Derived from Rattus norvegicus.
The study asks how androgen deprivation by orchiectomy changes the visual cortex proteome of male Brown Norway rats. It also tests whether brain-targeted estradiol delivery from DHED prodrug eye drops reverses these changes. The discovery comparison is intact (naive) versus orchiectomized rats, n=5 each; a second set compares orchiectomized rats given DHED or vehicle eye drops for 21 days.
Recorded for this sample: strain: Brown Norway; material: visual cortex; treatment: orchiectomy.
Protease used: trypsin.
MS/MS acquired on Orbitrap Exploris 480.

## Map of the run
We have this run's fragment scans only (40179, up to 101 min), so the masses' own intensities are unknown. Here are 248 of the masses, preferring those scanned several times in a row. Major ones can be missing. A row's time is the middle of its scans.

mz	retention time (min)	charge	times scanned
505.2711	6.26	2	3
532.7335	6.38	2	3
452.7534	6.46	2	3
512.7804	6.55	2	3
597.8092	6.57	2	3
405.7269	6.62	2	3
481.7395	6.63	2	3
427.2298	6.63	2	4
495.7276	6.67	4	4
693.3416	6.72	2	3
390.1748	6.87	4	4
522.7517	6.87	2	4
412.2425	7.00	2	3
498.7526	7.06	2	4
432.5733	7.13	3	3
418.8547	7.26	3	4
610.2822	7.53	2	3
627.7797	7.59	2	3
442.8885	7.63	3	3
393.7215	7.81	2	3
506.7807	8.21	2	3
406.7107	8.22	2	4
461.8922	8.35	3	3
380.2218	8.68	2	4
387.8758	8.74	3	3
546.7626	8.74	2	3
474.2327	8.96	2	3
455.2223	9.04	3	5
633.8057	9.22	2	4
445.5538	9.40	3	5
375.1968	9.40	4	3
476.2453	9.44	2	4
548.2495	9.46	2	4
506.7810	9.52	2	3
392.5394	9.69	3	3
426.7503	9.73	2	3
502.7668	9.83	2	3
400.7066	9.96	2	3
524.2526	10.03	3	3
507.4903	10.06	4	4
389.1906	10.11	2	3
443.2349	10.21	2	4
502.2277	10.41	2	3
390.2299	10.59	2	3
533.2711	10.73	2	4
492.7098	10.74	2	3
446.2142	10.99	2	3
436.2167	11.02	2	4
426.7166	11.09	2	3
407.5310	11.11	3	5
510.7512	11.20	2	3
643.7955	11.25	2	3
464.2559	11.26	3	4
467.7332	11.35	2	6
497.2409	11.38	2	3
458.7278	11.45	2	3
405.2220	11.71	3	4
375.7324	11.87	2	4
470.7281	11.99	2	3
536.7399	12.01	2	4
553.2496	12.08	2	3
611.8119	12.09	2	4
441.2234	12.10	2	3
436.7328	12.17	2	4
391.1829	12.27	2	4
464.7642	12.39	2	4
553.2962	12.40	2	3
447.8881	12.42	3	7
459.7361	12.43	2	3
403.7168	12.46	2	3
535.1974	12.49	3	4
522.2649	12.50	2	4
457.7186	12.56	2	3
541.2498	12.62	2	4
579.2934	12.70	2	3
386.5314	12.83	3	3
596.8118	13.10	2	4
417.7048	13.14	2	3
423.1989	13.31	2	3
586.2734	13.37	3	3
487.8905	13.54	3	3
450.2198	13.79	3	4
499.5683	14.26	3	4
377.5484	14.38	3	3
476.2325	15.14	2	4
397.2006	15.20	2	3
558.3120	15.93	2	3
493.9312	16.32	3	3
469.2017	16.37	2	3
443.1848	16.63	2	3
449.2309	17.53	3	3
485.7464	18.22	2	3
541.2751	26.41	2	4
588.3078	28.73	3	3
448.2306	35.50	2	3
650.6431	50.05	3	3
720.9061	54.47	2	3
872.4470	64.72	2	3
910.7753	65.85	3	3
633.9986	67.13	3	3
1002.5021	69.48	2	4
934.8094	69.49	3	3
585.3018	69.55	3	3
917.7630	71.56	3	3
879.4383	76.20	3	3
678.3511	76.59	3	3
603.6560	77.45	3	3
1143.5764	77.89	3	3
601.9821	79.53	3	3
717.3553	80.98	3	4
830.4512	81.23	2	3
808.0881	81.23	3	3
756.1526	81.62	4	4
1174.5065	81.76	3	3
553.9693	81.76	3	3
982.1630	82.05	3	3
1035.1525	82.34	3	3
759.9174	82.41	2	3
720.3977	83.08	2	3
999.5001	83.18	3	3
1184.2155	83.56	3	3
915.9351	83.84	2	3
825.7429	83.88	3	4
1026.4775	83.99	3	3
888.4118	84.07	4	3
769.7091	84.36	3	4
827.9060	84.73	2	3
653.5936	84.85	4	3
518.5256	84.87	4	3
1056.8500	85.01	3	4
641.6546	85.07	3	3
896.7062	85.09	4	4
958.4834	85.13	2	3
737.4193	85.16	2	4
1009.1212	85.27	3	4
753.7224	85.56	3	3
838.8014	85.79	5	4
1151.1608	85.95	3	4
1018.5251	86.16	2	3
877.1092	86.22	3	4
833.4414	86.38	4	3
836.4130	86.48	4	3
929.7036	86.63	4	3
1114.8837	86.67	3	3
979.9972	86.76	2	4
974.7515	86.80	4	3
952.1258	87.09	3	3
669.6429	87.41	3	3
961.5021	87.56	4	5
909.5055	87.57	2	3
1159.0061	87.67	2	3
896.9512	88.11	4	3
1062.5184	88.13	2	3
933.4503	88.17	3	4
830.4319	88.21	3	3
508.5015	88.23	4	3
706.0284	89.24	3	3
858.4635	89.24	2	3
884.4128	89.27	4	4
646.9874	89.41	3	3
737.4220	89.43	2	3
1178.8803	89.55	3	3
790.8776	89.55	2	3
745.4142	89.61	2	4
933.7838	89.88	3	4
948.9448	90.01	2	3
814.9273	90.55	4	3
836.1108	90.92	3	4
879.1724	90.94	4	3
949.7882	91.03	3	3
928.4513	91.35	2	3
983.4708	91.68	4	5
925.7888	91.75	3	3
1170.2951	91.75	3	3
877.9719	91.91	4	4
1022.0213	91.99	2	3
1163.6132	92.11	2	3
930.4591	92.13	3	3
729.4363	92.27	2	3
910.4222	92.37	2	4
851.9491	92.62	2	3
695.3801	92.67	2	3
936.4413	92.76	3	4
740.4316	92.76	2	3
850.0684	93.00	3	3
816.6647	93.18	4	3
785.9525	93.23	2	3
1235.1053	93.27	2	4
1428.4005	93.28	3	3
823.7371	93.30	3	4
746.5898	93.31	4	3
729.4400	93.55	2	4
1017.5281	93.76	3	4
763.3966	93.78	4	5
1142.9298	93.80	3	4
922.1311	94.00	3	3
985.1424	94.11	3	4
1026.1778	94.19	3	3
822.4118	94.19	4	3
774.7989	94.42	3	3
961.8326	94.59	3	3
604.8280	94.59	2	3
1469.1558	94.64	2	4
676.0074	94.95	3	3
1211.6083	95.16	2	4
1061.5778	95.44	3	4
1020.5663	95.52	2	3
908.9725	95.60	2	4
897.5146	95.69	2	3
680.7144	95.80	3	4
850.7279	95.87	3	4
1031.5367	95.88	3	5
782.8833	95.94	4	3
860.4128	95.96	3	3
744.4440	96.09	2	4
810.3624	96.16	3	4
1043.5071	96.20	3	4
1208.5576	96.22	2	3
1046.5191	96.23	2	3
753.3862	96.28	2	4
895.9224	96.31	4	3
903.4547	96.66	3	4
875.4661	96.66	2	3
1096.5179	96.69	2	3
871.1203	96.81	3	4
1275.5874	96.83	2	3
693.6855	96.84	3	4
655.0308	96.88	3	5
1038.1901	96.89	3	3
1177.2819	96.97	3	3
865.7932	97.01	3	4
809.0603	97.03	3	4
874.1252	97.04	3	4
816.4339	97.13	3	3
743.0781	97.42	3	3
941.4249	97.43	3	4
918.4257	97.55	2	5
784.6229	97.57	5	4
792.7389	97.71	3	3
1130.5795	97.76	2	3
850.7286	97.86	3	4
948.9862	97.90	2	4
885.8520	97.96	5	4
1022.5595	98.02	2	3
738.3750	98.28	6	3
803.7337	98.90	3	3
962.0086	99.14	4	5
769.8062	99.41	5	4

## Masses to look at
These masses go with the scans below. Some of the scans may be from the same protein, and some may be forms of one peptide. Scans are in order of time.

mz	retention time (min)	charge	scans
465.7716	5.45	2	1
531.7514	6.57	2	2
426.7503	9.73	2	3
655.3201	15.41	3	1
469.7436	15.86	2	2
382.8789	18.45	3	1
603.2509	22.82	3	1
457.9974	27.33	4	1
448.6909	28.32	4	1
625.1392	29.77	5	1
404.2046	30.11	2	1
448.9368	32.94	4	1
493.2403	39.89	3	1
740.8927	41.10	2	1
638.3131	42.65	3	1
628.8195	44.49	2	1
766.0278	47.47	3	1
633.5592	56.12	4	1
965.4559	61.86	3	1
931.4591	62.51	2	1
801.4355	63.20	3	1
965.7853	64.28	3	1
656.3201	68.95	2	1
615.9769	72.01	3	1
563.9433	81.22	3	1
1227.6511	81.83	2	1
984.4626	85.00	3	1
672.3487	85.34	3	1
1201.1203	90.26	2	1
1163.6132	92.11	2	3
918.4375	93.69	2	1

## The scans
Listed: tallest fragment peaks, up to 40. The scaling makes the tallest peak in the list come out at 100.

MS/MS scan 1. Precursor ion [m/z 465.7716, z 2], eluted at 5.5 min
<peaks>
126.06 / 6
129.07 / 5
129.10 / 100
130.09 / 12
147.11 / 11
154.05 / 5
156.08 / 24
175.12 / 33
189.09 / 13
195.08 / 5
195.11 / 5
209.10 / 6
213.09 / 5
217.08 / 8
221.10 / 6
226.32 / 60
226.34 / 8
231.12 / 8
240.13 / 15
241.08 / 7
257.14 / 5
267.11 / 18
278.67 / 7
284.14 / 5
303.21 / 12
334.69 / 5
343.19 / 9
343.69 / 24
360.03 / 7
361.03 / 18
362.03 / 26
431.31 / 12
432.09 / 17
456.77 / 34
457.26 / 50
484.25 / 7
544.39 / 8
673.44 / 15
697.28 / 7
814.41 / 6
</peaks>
Candidate: QEEIKKR
Reliability: firm
Source protein: Cofilin 2, muscle (Predicted), isoform CRA_b (Cfl2, A6HBL2)
Ions assigned:
  175.12 y1+
  241.08 b2-NH3+
  303.21 y2+
  431.31 y3+
  456.77 p-H2O++
  457.26 p-NH3++
  544.39 y4+
  673.44 y5+

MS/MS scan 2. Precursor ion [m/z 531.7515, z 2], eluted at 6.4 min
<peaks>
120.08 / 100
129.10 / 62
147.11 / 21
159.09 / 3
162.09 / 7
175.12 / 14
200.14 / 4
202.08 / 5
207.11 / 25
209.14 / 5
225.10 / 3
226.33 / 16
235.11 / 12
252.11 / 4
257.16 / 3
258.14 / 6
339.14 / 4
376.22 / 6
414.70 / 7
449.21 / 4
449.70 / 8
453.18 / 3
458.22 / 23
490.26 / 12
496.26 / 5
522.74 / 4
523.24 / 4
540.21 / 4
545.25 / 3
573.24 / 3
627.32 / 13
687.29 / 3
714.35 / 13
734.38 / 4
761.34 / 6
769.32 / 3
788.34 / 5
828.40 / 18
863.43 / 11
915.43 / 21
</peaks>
Candidate: HNSYADSLR
Reliability: good
Source protein: Family with sequence similarity 124 member A (Fam124a, A0A0G2JV50)
Ions assigned:
  175.12 y1+
  252.11 b2+
  339.14 b3+
  490.26 y4+
  522.74 p-H2O++
  523.24 p-NH3++
  545.25 a5+
  573.24 b5+

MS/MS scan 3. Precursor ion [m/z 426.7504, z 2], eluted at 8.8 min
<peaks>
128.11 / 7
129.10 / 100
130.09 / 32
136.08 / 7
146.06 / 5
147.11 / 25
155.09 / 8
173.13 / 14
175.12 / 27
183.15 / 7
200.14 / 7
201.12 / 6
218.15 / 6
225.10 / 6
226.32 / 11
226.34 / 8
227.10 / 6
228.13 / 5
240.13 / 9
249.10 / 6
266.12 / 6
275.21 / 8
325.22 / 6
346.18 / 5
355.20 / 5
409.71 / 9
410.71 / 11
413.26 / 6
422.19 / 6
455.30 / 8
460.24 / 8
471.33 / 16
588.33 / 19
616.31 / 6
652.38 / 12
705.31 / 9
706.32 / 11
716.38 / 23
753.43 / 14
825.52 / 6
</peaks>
Candidate: VTSHPLAK
Reliability: firm
Source protein: Parkinson disease protein 7 homolog (Park7, O88767)
Ions assigned:
  129.10 y1-H2O+
  130.09 y1-NH3+
  147.11 y1+
  173.13 a2+
  200.14 y2-H2O+
  201.12 b2+
  218.15 y2+
  652.38 y6+
  753.43 y7+

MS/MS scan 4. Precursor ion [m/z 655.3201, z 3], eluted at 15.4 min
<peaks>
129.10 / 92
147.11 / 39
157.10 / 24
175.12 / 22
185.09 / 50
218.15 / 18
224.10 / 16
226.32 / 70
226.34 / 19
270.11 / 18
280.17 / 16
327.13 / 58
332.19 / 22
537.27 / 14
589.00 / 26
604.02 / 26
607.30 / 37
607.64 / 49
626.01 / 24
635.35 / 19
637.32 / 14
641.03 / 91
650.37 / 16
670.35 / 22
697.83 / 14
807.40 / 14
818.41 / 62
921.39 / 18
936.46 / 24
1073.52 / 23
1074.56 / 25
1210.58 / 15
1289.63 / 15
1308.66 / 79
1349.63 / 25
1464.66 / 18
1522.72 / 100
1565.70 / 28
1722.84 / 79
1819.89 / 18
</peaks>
Candidate: GSPSLGASPHHSSTGEEKAK
Reliability: firm
Source protein: Rab11 family-interacting protein 5 (Rab11fip5, A0A0G2K1W1)
Ions assigned:
  129.10 y1-H2O+
  147.11 y1+
  218.15 y2+
  224.10 b3-H2O+
  537.27 y10++
  607.30 y18+++
  607.64 y18+++ isotope
  697.83 y13++
  818.41 y16++
  936.46 y9+
  1073.52 y10+
  1210.58 y11+
  1289.63 y12-H2O+
  1522.72 y15+
  1722.84 y17+
  1819.89 y18+

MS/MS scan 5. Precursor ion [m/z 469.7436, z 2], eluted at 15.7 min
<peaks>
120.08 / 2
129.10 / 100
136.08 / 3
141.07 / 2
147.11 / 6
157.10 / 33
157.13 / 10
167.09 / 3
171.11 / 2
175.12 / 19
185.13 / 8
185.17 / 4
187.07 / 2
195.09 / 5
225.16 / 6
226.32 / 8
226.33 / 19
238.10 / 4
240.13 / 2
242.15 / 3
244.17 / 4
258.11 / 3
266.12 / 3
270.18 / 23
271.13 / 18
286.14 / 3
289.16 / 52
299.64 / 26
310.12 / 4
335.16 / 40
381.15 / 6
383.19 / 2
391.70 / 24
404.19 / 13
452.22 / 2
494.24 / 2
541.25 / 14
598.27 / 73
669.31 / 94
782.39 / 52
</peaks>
Candidate: VAVNHENR
Reliability: fair
Source protein: Translin-associated factor X-interacting protein 1 N-terminal domain-containing protein (C1h6orf118, A0A8I5ZRV0), if the peptide is right
Ions assigned:
  171.11 b2+
  175.12 y1+
  270.18 b3+
  289.16 y2+
  335.16 y5++
  381.15 internal NHE
  669.31 y5+

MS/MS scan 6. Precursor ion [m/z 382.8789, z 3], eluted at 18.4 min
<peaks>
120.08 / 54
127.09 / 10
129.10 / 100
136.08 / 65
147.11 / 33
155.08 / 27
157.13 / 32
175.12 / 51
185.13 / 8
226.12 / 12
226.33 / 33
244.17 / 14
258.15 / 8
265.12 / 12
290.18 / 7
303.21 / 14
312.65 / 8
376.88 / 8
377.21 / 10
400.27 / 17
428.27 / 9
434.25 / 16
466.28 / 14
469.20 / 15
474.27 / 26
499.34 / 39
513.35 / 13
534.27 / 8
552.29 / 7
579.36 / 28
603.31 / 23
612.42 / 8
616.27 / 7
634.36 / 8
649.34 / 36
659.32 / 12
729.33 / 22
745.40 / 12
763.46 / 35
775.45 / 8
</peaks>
Candidate: ENKDFIRPK
Reliability: firm
Source protein: Serine/threonine-protein kinase DCLK1 (Dclk1, A0A8I5ZWQ8)
Ions assigned:
  120.08 F immonium
  129.10 y1-H2O+
  147.11 y1+
  244.17 y2+
  376.88 p-H2O+++
  377.21 p-H2O+++ isotope
  400.27 y3+
  469.20 b4-H2O+
  513.35 y4+
  616.27 b5-H2O+
  775.45 y6+

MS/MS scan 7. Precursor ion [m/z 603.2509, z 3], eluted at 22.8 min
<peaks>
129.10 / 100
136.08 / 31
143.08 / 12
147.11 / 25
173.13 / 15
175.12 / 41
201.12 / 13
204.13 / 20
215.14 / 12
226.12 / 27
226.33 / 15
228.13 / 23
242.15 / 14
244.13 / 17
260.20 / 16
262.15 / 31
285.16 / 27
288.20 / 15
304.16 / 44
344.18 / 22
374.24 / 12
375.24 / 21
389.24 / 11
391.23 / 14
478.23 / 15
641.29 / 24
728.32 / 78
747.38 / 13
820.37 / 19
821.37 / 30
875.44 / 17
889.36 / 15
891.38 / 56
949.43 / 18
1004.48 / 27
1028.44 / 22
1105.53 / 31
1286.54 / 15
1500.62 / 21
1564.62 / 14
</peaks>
Candidate: DKMM[Oxidation]NGSHYSYSESR
Reliability: tentative
Alternatives: DKM[Oxidation]MNGSHYSYSESR (speculative)
Source protein: Parkinson disease protein 7 homolog (Park7, O88767)
Ions assigned (best match):
  136.08 Y immonium
  175.12 y1+
  226.12 b2-H2O+
  244.13 b2+
  262.15 y2+
  478.23 y4+
  641.29 y5+
  728.32 y6+
  891.38 y7+
  1028.44 y8+
  1286.54 y11+
  1500.62 y13-CH4SO+
  1564.62 y13+
Another precursor seems to contribute: VTEQEWREK, 2+, precursor 602.80. Ions: y1+ 147.11, b2+ 201.12, y5+ 747.38, y6+ 875.44, y7+ 1004.48, y8+ 1105.53

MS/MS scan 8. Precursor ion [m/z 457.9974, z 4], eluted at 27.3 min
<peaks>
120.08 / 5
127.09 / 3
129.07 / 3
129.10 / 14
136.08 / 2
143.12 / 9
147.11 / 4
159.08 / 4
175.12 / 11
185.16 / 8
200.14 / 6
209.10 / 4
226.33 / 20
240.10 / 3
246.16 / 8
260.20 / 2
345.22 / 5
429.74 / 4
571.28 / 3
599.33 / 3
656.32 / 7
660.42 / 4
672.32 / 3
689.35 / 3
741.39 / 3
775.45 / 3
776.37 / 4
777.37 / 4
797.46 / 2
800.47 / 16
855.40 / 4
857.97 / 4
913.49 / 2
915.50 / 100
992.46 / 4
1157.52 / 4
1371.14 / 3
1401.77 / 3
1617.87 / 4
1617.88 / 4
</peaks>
Candidate: GGPSEVRENKDFIRPK
Reliability: good
Source protein: Serine/threonine-protein kinase DCLK1 (Dclk1, A0A8I5ZWQ8)
Ions assigned:
  120.08 F immonium
  129.10 y1-H2O+
  147.11 y1+
  660.42 y5+
  775.45 y6+
  857.97 y14++
  1617.87 y13+

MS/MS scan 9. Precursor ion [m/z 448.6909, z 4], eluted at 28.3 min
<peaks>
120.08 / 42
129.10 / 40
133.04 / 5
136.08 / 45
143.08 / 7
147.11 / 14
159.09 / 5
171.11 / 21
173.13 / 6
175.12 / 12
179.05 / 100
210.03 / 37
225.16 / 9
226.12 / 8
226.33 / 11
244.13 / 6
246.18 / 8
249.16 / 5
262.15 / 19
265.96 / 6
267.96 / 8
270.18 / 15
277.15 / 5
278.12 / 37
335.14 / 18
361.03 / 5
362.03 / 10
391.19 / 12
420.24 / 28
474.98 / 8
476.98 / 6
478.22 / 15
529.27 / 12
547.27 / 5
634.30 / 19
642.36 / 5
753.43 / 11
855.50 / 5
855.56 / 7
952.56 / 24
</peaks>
Candidate: DKMMNGSHYSYSESR
Reliability: good
Source protein: Parkinson disease protein 7 homolog (Park7, O88767)
Ions assigned:
  136.08 Y immonium
  175.12 y1+
  226.12 b2-H2O+
  244.13 b2+
  262.15 y2+
  391.19 y3+
  478.22 y4+

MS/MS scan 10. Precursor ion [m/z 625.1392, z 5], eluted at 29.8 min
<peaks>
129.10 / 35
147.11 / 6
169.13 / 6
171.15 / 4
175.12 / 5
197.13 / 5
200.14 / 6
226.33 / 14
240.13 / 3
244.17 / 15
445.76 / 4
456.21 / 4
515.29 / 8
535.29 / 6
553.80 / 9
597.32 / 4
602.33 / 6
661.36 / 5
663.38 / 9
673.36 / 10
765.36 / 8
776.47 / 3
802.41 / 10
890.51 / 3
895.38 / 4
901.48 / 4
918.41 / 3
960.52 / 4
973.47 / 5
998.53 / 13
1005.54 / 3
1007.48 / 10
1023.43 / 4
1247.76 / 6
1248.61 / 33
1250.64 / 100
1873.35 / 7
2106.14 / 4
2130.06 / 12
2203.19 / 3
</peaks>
Candidate: ESKEPTQKPSPHPVKPLTAAPVEASPDRK
Reliability: good
Source protein: a variant or close relative of Rab11 family-interacting protein 5 (Rab11fip5, A0A0G2K1W1)
Ions assigned:
  129.10 y1-H2O+
  147.11 y1+
  456.21 b4-H2O+
  515.29 y4+
  535.29 y10++
  602.33 y5+
  661.36 b18+++
  673.36 y6+
  802.41 y7+
  901.48 y8+
  998.53 y9+
  2106.14 b20-H2O+
  2203.19 b21-H2O+

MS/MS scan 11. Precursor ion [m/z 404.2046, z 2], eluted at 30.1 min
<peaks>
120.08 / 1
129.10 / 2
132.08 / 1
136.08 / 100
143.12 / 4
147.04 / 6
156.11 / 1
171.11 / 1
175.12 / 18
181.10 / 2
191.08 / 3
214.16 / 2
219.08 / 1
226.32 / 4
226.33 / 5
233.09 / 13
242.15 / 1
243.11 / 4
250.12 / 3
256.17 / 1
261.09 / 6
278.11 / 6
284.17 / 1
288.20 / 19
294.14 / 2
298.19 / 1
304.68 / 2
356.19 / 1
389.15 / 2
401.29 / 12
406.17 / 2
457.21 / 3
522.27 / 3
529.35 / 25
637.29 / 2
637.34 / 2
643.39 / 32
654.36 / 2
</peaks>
Candidate: LGDM[Oxidation]SLR
Reliability: good
Source protein: a variant or close relative of Tumor protein D54 (Tpd52l2, Q6PCT3)
Ions assigned:
  143.12 a2+
  171.11 b2+
  175.12 y1+
  288.20 y2+
  522.27 y4+
  637.29 y5+

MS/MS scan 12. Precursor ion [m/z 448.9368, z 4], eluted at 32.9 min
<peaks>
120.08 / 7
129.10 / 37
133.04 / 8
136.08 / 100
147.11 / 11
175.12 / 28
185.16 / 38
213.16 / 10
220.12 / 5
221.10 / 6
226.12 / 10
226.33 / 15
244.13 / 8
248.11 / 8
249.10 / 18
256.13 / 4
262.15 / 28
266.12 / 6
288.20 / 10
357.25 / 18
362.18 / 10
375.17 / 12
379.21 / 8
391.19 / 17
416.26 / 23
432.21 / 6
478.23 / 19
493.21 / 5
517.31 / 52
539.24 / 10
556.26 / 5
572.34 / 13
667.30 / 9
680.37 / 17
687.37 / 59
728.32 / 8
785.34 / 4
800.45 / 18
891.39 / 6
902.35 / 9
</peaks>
Compared with scan 9, this peptide measures about 0.98 Da heavier. The peaks in common include that scan's b2+, y1+, y2+, y3+ and y4+.
Candidate: DKMMN[Deamidated]GSHYSYSESR
Reliability: good
Source protein: Parkinson disease protein 7 homolog (Park7, O88767)
Ions assigned:
  136.08 Y immonium
  175.12 y1+
  226.12 b2-H2O+
  244.13 b2+
  262.15 y2+
  375.17 b3+
  391.19 y3+
  478.23 y4+
  728.32 y6+
  891.39 y7+
  902.35 b8+

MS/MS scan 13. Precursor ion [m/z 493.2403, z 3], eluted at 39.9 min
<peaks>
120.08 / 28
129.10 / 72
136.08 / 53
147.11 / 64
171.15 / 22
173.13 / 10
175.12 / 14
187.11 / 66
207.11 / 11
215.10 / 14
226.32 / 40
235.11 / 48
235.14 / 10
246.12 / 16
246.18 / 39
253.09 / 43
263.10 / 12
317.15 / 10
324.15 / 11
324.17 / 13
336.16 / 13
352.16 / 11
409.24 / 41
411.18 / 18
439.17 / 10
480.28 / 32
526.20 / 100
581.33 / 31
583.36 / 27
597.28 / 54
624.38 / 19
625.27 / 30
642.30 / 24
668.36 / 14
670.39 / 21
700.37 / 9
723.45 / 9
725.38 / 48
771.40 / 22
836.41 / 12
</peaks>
Candidate: SWHDVQGSTAYVK
Reliability: firm
Source protein: Tumor protein D54 (Tpd52l2, Q6PCT3)
Ions assigned:
  129.10 y1-H2O+
  136.08 Y immonium
  147.11 y1+
  187.11 internal DV-CO
  207.11 internal AY-CO
  215.10 internal DV
  235.11 internal AY
  246.12 a2+
  246.18 y2+
  253.09 internal HD
  317.15 internal GSTA
  324.15 internal WH
  336.16 internal TAY
  352.16 internal HDV
  409.24 y3+
  411.18 b3+
  439.17 internal WHD
  480.28 y4+
  526.20 b4+
  581.33 y5+
  597.28 a5+
  625.27 b5+
  668.36 y6+
  725.38 y7+
  836.41 y8-NH3+

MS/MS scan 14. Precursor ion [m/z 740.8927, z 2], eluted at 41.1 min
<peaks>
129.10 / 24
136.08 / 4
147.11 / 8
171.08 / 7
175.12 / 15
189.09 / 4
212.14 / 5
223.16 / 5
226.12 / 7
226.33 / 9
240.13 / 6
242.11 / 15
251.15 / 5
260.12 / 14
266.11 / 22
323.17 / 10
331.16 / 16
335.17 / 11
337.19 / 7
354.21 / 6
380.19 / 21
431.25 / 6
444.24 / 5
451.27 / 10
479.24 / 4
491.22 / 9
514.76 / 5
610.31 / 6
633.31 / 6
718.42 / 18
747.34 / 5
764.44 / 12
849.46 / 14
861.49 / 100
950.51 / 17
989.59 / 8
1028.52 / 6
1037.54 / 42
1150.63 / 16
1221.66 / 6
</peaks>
Candidate: TSAALSTMGSAISRK
Reliability: firm
Source protein: Tumor protein D54 (Tpd52l2, Q6PCT3)
Ions assigned:
  129.10 y1-H2O+
  147.11 y1+
  171.08 b2-H2O+
  189.09 b2+
  242.11 b3-H2O+
  260.12 b3+
  331.16 b4+
  444.24 b5+
  718.42 y7+
  849.46 y8+
  950.51 y9+
  1037.54 y10+
  1150.63 y11+
  1221.66 y12+

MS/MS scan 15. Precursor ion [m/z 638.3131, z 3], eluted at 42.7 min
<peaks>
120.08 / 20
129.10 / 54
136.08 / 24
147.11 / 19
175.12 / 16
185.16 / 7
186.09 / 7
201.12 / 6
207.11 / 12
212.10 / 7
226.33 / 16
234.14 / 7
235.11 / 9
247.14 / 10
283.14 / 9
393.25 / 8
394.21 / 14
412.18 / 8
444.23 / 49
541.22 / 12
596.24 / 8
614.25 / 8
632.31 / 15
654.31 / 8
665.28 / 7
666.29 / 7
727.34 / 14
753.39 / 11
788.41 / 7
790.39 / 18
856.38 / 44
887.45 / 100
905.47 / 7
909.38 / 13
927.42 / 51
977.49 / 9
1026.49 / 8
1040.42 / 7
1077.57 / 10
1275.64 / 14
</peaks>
Candidate: GSHGTSSLEAVPGQEELSK
Reliability: good
Source protein: Rab11 family-interacting protein 5 (Rab11fip5, A0A0G2K1W1)
Ions assigned:
  129.10 y1-H2O+
  147.11 y1+
  186.09 internal GQ
  201.12 internal SL
  234.14 y2+
  283.14 internal PGQ
  412.18 internal PGQE
  444.23 y8++
  541.22 internal PGQEE
  596.24 b7-H2O+
  614.25 b7+
  632.31 p-H2O+++
  654.31 internal PGQEEL
  727.34 b8+
  790.39 y7+
  856.38 b9+
  887.45 y8+
  927.42 b10+
  1026.49 b11+

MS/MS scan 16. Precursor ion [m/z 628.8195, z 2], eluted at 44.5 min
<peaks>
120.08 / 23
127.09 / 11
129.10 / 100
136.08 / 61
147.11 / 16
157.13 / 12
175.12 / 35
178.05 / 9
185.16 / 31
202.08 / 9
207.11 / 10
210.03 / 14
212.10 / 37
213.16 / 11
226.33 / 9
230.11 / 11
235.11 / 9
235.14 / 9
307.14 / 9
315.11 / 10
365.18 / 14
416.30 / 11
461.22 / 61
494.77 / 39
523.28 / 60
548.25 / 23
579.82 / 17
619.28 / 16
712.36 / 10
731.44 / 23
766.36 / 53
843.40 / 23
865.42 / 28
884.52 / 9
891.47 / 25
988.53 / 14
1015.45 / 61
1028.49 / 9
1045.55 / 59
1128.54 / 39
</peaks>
Candidate: KLGDMSSYSIR
Reliability: firm
Source protein: Tumor protein D54 (Tpd52l2, Q6PCT3)
Ions assigned:
  136.08 Y immonium
  175.12 y1+
  712.36 y6+
  843.40 y7+
  1015.45 y9+
  1128.54 y10+
Another precursor seems to contribute: VLGPC[Carbamidomethyl]SDILKR, 2+, precursor 629.35. Ions: b2+ 213.16, y3+ 416.30, y6+ 731.44, y7+ 891.47, y8+ 988.53, y9+ 1045.55

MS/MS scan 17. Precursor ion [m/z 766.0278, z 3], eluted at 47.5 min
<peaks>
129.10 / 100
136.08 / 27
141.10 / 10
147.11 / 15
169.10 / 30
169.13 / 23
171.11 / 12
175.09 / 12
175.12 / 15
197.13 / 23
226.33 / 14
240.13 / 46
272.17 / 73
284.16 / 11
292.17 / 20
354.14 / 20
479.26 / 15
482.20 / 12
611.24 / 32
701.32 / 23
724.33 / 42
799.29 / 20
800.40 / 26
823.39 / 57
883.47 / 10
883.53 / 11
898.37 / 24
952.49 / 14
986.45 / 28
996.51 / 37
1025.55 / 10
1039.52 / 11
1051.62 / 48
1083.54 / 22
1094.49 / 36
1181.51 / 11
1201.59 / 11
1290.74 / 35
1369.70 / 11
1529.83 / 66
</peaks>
Candidate: LQDFFTTDPDLEEFQEPPK
Reliability: tentative
Source protein: DNA (cytosine-5-)-methyltransferase (Dnmt3c, A0A8I5ZZV1), if the peptide is right
Ions assigned:
  129.10 y1-H2O+
  147.11 y1+
  171.11 y3++
  823.39 y14++
  986.45 y8-NH3+

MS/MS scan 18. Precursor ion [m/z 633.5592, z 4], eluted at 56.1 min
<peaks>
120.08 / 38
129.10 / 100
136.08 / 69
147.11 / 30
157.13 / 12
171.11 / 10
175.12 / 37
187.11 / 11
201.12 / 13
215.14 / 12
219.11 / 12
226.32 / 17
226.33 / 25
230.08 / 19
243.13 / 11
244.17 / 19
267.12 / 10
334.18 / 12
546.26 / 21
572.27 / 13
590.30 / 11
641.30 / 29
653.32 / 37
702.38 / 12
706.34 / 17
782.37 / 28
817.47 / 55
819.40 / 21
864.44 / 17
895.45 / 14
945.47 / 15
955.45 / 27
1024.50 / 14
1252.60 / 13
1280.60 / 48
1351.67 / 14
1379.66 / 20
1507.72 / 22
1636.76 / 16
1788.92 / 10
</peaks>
Candidate: ERELSQRDEHVQELESYIDR
Reliability: good
Source protein: Rab11 family-interacting protein 5 (Rab11fip5, A0A0G2K1W1)
Ions assigned:
  136.08 Y immonium
  175.12 y1+
  546.26 b13+++
  572.27 b9++
  653.32 y5+
  782.37 y6+
  895.45 y7+
  1024.50 y8+
  1252.60 a10+
  1280.60 b10+
  1351.67 a11+
  1379.66 b11+
  1507.72 b12+
  1636.76 b13+

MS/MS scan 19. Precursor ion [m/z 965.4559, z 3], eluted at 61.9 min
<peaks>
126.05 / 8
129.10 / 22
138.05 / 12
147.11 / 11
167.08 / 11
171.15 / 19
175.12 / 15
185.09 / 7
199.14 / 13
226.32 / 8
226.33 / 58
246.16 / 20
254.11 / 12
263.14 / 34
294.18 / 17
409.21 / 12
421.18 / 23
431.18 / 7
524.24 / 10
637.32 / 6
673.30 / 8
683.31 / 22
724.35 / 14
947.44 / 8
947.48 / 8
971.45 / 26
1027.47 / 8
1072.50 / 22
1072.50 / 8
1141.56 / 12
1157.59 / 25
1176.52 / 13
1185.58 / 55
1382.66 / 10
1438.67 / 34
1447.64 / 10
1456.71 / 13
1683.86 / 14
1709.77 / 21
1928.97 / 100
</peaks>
Candidate: VVGGRENGSDTLPSSPGSGDQTLPDHAPF
Reliability: good
Source protein: Tumor protein D54 (Tpd52l2, Q6PCT3)
Ions assigned:
  171.15 a2+
  199.14 b2+
  263.14 y2+
  421.18 internal PDHA
  683.31 y6+
  971.45 b10+
  1072.50 b11+
  1157.59 a12+
  1185.58 b12+
  1438.67 y14+
  1456.71 b15+
  1709.77 y17+

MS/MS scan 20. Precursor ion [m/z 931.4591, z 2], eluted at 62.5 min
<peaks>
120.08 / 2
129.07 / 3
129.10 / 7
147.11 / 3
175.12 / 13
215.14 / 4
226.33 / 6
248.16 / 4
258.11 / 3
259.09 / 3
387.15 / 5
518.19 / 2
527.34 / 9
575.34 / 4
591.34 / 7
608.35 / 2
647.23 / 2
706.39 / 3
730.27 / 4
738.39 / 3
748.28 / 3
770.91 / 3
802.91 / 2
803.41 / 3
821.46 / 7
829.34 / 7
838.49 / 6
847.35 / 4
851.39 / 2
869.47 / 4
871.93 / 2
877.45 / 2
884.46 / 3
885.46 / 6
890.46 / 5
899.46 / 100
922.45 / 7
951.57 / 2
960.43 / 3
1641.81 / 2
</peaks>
Candidate: GAEEMETVIPVDIM[Oxidation]RR
Reliability: firm
Source protein: Parkinson disease protein 7 homolog (Park7, O88767)
Ions assigned:
  129.07 b2+
  175.12 y1+
  258.11 b3+
  387.15 b4+
  518.19 b5+
  527.34 y4-CH4SO+
  591.34 y4+
  608.35 y10++
  647.23 b6+
  706.39 y12-CH4SO++
  730.27 b7-H2O+
  738.39 y12++
  748.28 b7+
  770.91 y13-CH4SO++
  802.91 y13++
  803.41 y13++ isotope
  829.34 b8-H2O+
  838.49 y7-CH4SO+
  847.35 b8+
  885.46 y7-NH3+
  899.46 p-CH4SO++
  922.45 p-H2O++
  951.57 y8-CH4SO+
  960.43 b9+

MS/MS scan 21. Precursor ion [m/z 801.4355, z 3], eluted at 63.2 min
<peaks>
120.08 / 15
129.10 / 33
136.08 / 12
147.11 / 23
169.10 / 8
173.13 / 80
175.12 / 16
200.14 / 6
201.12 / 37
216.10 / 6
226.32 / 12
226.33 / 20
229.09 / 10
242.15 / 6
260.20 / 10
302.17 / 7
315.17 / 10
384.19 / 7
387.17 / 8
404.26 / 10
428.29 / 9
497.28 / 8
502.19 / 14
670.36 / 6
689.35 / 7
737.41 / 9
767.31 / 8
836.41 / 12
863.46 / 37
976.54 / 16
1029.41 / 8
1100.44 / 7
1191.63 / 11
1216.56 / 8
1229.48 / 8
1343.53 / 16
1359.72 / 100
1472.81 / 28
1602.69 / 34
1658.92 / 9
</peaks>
Candidate: TVTSGGIQSVLPASQLGSTVDTKR
Reliability: good
Source protein: Rab11 family-interacting protein 5 (Rab11fip5, A0A0G2K1W1)
Ions assigned:
  169.10 internal PA
  173.13 a2+
  175.12 y1+
  201.12 b2+
  216.10 internal QS
  242.15 internal IQ
  302.17 b3+
  315.17 internal QSV
  384.19 internal PASQ
  404.26 y3+
  497.28 internal PASQL
  863.46 y8+
  976.54 y9+
  1191.63 y11+
  1359.72 y13+
  1472.81 y14+
  1658.92 y16+

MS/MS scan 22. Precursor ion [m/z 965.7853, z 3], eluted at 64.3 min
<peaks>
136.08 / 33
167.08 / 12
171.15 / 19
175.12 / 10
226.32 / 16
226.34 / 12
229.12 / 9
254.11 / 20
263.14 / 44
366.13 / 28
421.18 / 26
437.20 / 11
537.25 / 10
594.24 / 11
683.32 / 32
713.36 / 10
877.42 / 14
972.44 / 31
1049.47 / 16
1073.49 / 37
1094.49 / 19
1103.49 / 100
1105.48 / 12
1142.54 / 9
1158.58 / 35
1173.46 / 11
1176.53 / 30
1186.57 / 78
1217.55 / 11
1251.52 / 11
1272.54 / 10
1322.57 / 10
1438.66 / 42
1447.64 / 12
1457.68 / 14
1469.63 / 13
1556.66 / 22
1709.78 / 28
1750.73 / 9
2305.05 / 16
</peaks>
Compared with scan 19, the neutral mass is about 0.99 Da heavier. Recurring here: that scan's y2+, y6+, y14+ and y17+. Shifted by that mass: scan 19's b10+ to 972.44, b11+ to 1073.49, b12+ to 1186.57, b15+ to 1457.68.
Candidate: VVGGREN[Deamidated]GSDTLPSSPGSGDQTLPDHAPF
Reliability: fair
Source protein: Tumor protein D54 (Tpd52l2, Q6PCT3), if the peptide is right
Ions assigned:
  171.15 a2+
  263.14 y2+
  421.18 internal PDHA
  537.25 b11++
  683.32 y6+
  713.36 b7+
  972.44 b10+
  1073.49 b11+
  1158.58 a12+
  1186.57 b12+
  1438.66 y14+
  1457.68 b15+
  1709.78 y17+

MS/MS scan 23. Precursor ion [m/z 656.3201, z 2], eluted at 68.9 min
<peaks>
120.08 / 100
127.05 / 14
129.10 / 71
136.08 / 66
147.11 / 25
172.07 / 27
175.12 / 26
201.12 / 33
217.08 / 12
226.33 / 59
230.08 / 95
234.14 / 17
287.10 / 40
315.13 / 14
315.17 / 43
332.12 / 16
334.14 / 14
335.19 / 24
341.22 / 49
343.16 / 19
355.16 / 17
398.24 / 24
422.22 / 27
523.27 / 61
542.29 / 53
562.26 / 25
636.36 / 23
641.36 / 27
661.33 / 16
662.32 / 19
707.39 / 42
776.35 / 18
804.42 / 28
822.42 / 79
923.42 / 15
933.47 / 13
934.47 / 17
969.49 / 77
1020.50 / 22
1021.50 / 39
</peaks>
Candidate: GGDLFDAITSTSK
Reliability: good
Source protein: Serine/threonine-protein kinase DCLK1 (Dclk1, A0A8I5ZWQ8)
Ions assigned:
  120.08 F immonium
  129.10 y1-H2O+
  147.11 y1+
  230.08 b3+
  234.14 y2+
  315.17 a4+
  334.14 internal FDA
  335.19 y3+
  343.16 b4+
  422.22 y4+
  523.27 y5+
  636.36 y6+
  707.39 y7+
  822.42 y8+
  969.49 y9+

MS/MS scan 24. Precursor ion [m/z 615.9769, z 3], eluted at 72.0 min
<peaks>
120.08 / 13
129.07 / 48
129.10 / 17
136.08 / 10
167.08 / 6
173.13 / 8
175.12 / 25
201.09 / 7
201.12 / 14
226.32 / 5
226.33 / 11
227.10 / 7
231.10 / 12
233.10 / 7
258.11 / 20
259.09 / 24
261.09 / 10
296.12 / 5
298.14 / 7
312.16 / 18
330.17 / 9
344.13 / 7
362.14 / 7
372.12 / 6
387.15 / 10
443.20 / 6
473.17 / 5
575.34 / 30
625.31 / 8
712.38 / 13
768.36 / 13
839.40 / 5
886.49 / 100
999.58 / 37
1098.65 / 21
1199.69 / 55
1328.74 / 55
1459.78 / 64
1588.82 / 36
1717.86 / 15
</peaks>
Compared with scan 20, this peptide measures about 15.99 Da lighter. Shared peaks include that scan's b2+, b3+, b4+ and y1+. Shifted by that mass: scan 20's y4+ to 575.34.
Candidate: GAEEMETVIPVDIMRR
Reliability: firm
Source protein: Parkinson disease protein 7 homolog (Park7, O88767)
Ions assigned:
  129.07 b2+
  173.13 internal TV-CO
  175.12 y1+
  201.09 internal AE
  201.12 internal TV
  231.10 internal ET
  233.10 internal EM-CO
  258.11 b3+
  259.09 internal EE
  261.09 internal EM
  312.16 internal PVD
  330.17 internal ETV
  344.13 internal MET-H2O
  362.14 internal MET
  387.15 b4+
  575.34 y4+
  712.38 internal PVDIMR
  886.49 y7+
  999.58 y8+
  1098.65 y9+
  1199.69 y10+
  1328.74 y11+
  1459.78 y12+
  1588.82 y13+
  1717.86 y14+

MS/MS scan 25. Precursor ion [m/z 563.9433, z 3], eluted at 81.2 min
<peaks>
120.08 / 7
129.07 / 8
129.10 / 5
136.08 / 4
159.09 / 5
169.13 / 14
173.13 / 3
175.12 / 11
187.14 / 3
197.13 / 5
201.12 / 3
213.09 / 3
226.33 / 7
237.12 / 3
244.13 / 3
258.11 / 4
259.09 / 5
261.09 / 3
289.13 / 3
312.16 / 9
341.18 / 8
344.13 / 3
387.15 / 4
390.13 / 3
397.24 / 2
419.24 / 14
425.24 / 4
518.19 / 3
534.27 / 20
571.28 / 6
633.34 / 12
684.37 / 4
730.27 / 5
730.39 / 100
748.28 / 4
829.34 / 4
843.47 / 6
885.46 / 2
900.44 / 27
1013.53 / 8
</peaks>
Compared with scan 24, this peptide measures about 156.10 Da lighter. The peaks in common include that scan's b2+, b3+, b4+ and y1+. Shifted by that mass: scan 24's y4+ to 419.24 (y3+ here), y7+ to 730.39 (y6+ here), y8+ to 843.47 (y7+ here).
Candidate: GAEEMETVIPVDIMR
Reliability: firm
Source protein: Parkinson disease protein 7 homolog (Park7, O88767)
Ions assigned:
  129.07 b2+
  169.13 internal PV-CO
  173.13 internal TV-CO
  175.12 y1+
  197.13 internal PV
  201.12 internal TV
  258.11 b3+
  259.09 internal EE
  261.09 internal EM
  289.13 y2-NH3+
  312.16 internal PVD
  387.15 b4+
  390.13 internal EEM
  419.24 y3+
  425.24 internal IPVD
  518.19 b5+
  534.27 y4+
  633.34 y5+
  730.27 b7-H2O+
  730.39 y6+
  748.28 b7+
  829.34 b8-H2O+
  843.47 y7+

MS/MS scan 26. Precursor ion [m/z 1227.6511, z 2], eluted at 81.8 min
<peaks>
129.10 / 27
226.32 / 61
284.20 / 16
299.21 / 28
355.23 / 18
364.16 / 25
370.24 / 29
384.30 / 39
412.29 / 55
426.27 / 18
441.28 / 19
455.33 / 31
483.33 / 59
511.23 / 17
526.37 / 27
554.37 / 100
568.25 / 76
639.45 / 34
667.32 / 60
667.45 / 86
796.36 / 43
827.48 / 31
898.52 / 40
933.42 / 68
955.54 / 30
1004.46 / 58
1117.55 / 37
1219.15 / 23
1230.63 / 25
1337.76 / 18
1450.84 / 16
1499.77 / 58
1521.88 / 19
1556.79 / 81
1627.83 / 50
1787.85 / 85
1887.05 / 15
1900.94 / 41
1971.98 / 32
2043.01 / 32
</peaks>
Candidate: KGLIAAIC[Carbamidomethyl]AGPTALLAHEVGFGC[Carbamidomethyl]K
Reliability: firm
Source protein: Parkinson disease protein 7 homolog (Park7, O88767)
Ions assigned:
  129.10 y1-H2O+
  284.20 internal GLI
  299.21 b3+
  355.23 internal GLIA
  364.16 y3+
  384.30 a4+
  412.29 b4+
  455.33 a5+
  483.33 b5+
  511.23 y4+
  526.37 a6+
  554.37 b6+
  568.25 y5+
  639.45 a7+
  667.32 y6+
  667.45 b7+
  796.36 y7+
  827.48 b8+
  898.52 b9+
  933.42 y8+
  955.54 b10+
  1004.46 y9+
  1117.55 y10+
  1219.15 p-NH3++
  1230.63 y11+
  1337.76 b14+
  1450.84 b15+
  1499.77 y14+
  1521.88 b16+
  1556.79 y15+
  1627.83 y16+
  1787.85 y17+
  1887.05 b19+
  1900.94 y18+
  1971.98 y19+
  2043.01 y20+

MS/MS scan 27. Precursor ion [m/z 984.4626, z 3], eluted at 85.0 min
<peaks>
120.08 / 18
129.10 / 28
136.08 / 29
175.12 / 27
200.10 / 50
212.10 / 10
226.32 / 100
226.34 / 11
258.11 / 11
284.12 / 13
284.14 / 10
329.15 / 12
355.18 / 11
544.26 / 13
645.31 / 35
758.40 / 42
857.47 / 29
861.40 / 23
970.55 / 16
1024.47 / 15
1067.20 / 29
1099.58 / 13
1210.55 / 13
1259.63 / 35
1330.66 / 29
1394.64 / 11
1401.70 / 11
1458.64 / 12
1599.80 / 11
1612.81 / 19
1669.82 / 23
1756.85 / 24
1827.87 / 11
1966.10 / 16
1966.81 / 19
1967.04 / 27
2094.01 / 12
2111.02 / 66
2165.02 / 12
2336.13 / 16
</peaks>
Candidate: AQETDAGPAPWASGPNAAC[Carbamidomethyl]ELVLTTMHR
Reliability: firm
Source protein: Rab11 family-interacting protein 5 (Rab11fip5, A0A0G2K1W1)
Ions assigned:
  175.12 y1+
  200.10 b2+
  212.10 internal PN
  258.11 internal QE
  284.14 internal PW
  329.15 b3+
  355.18 internal APW
  544.26 y4+
  645.31 y5+
  758.40 y6+
  857.47 y7+
  970.55 y8+
  1099.58 y9+
  1259.63 y10+
  1330.66 y11+
  1401.70 y12+
  1612.81 y14+
  1669.82 y15+
  1756.85 y16+
  1827.87 y17+
  2094.01 y19-NH3+
  2111.02 y19+
  2165.02 y20-NH3+
  2336.13 y22+

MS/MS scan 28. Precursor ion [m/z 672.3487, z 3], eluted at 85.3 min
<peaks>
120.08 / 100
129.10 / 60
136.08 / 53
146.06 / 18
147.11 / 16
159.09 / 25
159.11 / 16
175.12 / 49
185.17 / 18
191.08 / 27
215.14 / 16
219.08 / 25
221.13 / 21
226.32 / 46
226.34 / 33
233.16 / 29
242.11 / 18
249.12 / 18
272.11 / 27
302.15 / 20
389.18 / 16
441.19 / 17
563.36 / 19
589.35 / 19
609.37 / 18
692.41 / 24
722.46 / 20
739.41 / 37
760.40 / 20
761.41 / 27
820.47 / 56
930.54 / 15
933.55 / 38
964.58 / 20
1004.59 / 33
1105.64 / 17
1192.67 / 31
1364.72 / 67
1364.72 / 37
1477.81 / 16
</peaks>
Candidate: MSATFIGNSTAIQELFKR at M+1
Reliability: fair
Source protein: Tubulin beta-2A chain (Tubb2a, P85108) (or a close relative), if the peptide is right
Ions assigned:
  120.08 F immonium
  175.12 y1+
  191.08 a2+
  219.08 b2+
  272.11 b3-H2O+
  563.36 y4+
  692.41 y5+
  820.47 y6+
  933.55 y7+
  1004.59 y8+
  1105.64 y9+
  1192.67 y10+

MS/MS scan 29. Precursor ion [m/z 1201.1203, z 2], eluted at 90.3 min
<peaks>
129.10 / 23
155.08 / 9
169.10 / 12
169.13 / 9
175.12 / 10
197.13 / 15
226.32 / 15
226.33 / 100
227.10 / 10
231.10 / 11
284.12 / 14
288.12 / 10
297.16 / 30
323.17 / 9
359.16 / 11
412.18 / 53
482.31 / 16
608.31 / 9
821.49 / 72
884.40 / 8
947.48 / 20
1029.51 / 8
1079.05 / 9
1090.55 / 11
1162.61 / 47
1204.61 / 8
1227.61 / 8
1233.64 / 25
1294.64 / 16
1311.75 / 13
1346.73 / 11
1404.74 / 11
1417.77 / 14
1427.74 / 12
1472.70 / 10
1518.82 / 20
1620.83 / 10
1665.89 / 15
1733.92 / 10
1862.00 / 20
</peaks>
Candidate: GAPAQDPVFTALAPEDPLEPLPR
Reliability: firm
Source protein: UPF0449 protein C19orf25 homolog (Q6AY72)
Ions assigned:
  175.12 y1+
  297.16 b4+
  412.18 internal PAQD
  482.31 y4+
  608.31 internal PAQDPV
  821.49 y7+
  1162.61 y10+
  1233.64 y11+
  1346.73 y12+
  1417.77 y13+
  1518.82 y14+
  1665.89 y15+
  1862.00 y17+

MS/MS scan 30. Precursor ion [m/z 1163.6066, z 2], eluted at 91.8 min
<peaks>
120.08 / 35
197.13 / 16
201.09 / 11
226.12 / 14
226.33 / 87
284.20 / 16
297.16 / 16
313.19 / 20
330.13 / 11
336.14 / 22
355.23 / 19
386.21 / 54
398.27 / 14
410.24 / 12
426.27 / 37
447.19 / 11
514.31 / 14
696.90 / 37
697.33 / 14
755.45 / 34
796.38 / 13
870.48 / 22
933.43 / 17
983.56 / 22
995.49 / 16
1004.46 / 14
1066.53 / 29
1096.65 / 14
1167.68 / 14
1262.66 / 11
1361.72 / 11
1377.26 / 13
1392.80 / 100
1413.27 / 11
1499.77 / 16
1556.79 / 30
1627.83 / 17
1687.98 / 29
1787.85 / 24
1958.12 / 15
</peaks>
Relative to scan 26, the neutral mass is about 128.09 Da lighter. Shared peaks include scan 26's y8+, y9+, y14+, y15+, y16+ and y17+. Shifted by that mass: scan 26's b4+ to 284.20 (b3+ here), b5+ to 355.23 (b4+ here), b6+ to 426.27 (b5+ here).
Candidate: GLIAAIC[Carbamidomethyl]AGPTALLAHEVGFGC[Carbamidomethyl]K
Reliability: good
Source protein: Parkinson disease protein 7 homolog (Park7, O88767)
Ions assigned:
  120.08 F immonium
  226.12 internal AGP
  284.20 b3+
  355.23 b4+
  398.27 a5+
  426.27 b5+
  933.43 y8+
  1004.46 y9+
  1499.77 y14+
  1556.79 y15+
  1627.83 y16+
  1787.85 y17+
Another precursor seems to contribute: MGFAEEAPYDAIHVGAAAPVVPQALIDQLKPGGR, 3+, precursor 1163.61. Ions: b3+ 336.14, y4+ 386.21, y5+ 514.31, y7+ 755.45, y8+ 870.48, y9+ 983.56, y10+ 1096.65, y11+ 1167.68, y13+ 1392.80, y16+ 1687.98, y20+ 1958.12

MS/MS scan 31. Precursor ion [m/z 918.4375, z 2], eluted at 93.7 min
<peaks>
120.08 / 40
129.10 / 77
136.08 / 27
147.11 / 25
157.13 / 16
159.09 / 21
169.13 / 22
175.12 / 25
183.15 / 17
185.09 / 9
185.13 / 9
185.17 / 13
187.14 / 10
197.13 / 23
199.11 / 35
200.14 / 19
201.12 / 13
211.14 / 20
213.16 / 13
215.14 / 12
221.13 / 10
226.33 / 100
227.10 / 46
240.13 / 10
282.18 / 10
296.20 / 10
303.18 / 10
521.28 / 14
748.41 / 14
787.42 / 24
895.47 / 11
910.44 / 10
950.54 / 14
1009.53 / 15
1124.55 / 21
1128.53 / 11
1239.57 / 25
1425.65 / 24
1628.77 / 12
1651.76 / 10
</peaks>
Candidate: ALPEWDDNFNIFAAGR
Reliability: firm
Source protein: Rab11 family-interacting protein 5 (Rab11fip5, A0A0G2K1W1)
Ions assigned:
  120.08 F immonium
  157.13 a2+
  159.09 W immonium
  175.12 y1+
  185.13 b2+
  282.18 b3+
  303.18 y3+
  521.28 y5+
  748.41 y7+
  895.47 y8+
  1009.53 y9+
  1124.55 y10+
  1239.57 y11+
  1425.65 y12+
  1651.76 y14+

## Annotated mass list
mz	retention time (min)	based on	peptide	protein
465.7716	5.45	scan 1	QEEIKKR	Cfl2
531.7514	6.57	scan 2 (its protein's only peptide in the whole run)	HNSYADSLR	Fam124a (rests on one peptide)
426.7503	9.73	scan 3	VTSHPLAK	Park7
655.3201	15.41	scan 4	GSPSLGASPHHSSTGEEKAK	Rab11fip5
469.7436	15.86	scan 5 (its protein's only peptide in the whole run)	VAVNHENR (uncertain)	C1h6orf118, if the peptide is right (rests on one peptide)
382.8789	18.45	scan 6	ENKDFIRPK	Dclk1
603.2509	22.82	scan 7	DKMM[Oxidation]NGSHYSYSESR (site uncertain)	Park7
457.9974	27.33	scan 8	GGPSEVRENKDFIRPK	Dclk1
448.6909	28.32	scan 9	DKMMNGSHYSYSESR	Park7
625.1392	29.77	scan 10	ESKEPTQKPSPHPVKPLTAAPVEASPDRK	a variant or close relative of Rab11fip5
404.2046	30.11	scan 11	LGDM[Oxidation]SLR	a variant or close relative of Tpd52l2
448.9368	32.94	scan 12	DKMMN[Deamidated]GSHYSYSESR	Park7
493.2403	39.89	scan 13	SWHDVQGSTAYVK	Tpd52l2
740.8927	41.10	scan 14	TSAALSTMGSAISRK	Tpd52l2
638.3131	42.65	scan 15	GSHGTSSLEAVPGQEELSK	Rab11fip5
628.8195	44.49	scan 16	KLGDMSSYSIR	Tpd52l2
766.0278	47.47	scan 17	LQDFFTTDPDLEEFQEPPK (only a guess)	Dnmt3c, if the peptide is right
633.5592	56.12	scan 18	ERELSQRDEHVQELESYIDR	Rab11fip5
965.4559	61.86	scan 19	VVGGRENGSDTLPSSPGSGDQTLPDHAPF	Tpd52l2
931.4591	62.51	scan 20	GAEEMETVIPVDIM[Oxidation]RR	Park7
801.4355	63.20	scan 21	TVTSGGIQSVLPASQLGSTVDTKR	Rab11fip5
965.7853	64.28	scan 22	VVGGREN[Deamidated]GSDTLPSSPGSGDQTLPDHAPF (uncertain)	Tpd52l2, if the peptide is right
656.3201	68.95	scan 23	GGDLFDAITSTSK	Dclk1
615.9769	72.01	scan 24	GAEEMETVIPVDIMRR	Park7
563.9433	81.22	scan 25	GAEEMETVIPVDIMR	Park7
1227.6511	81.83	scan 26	KGLIAAIC[Carbamidomethyl]AGPTALLAHEVGFGC[Carbamidomethyl]K	Park7
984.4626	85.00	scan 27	AQETDAGPAPWASGPNAAC[Carbamidomethyl]ELVLTTMHR	Rab11fip5
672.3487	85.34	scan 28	MSATFIGNSTAIQELFKR at M+1 (uncertain)	Tubb2a (or a close relative), if the peptide is right
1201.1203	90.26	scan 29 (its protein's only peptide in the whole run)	GAPAQDPVFTALAPEDPLEPLPR	UPF0449 protein C19orf25 homolog (Q6AY72) (rests on one peptide)
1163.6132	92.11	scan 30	GLIAAIC[Carbamidomethyl]AGPTALLAHEVGFGC[Carbamidomethyl]K	Park7
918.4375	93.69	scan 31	ALPEWDDNFNIFAAGR	Rab11fip5

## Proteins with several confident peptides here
- Scans 3, 7, 9, 12, 20, 24, 25, 26 and 30: 6 peptides of Parkinson disease protein 7 homolog (Park7, O88767). These scans cover residues 13-28 and 99-145 of its 189 residues.
- Scans 4, 10, 15, 18, 21, 27 and 31: 7 peptides of Rab11 family-interacting protein 5 (Rab11fip5, A0A0G2K1W1) or of its close relatives.
- Scans 6, 8 and 23: 3 peptides of Serine/threonine-protein kinase DCLK1 (Dclk1, A0A8I5ZWQ8). These scans cover residues 171-186 and 486-498 of its 756 residues.
- Scans 11, 13, 14, 16 and 19: 5 peptides of Tumor protein D54 (Tpd52l2, Q6PCT3) or of its close relatives. Scan 22 may belong here too.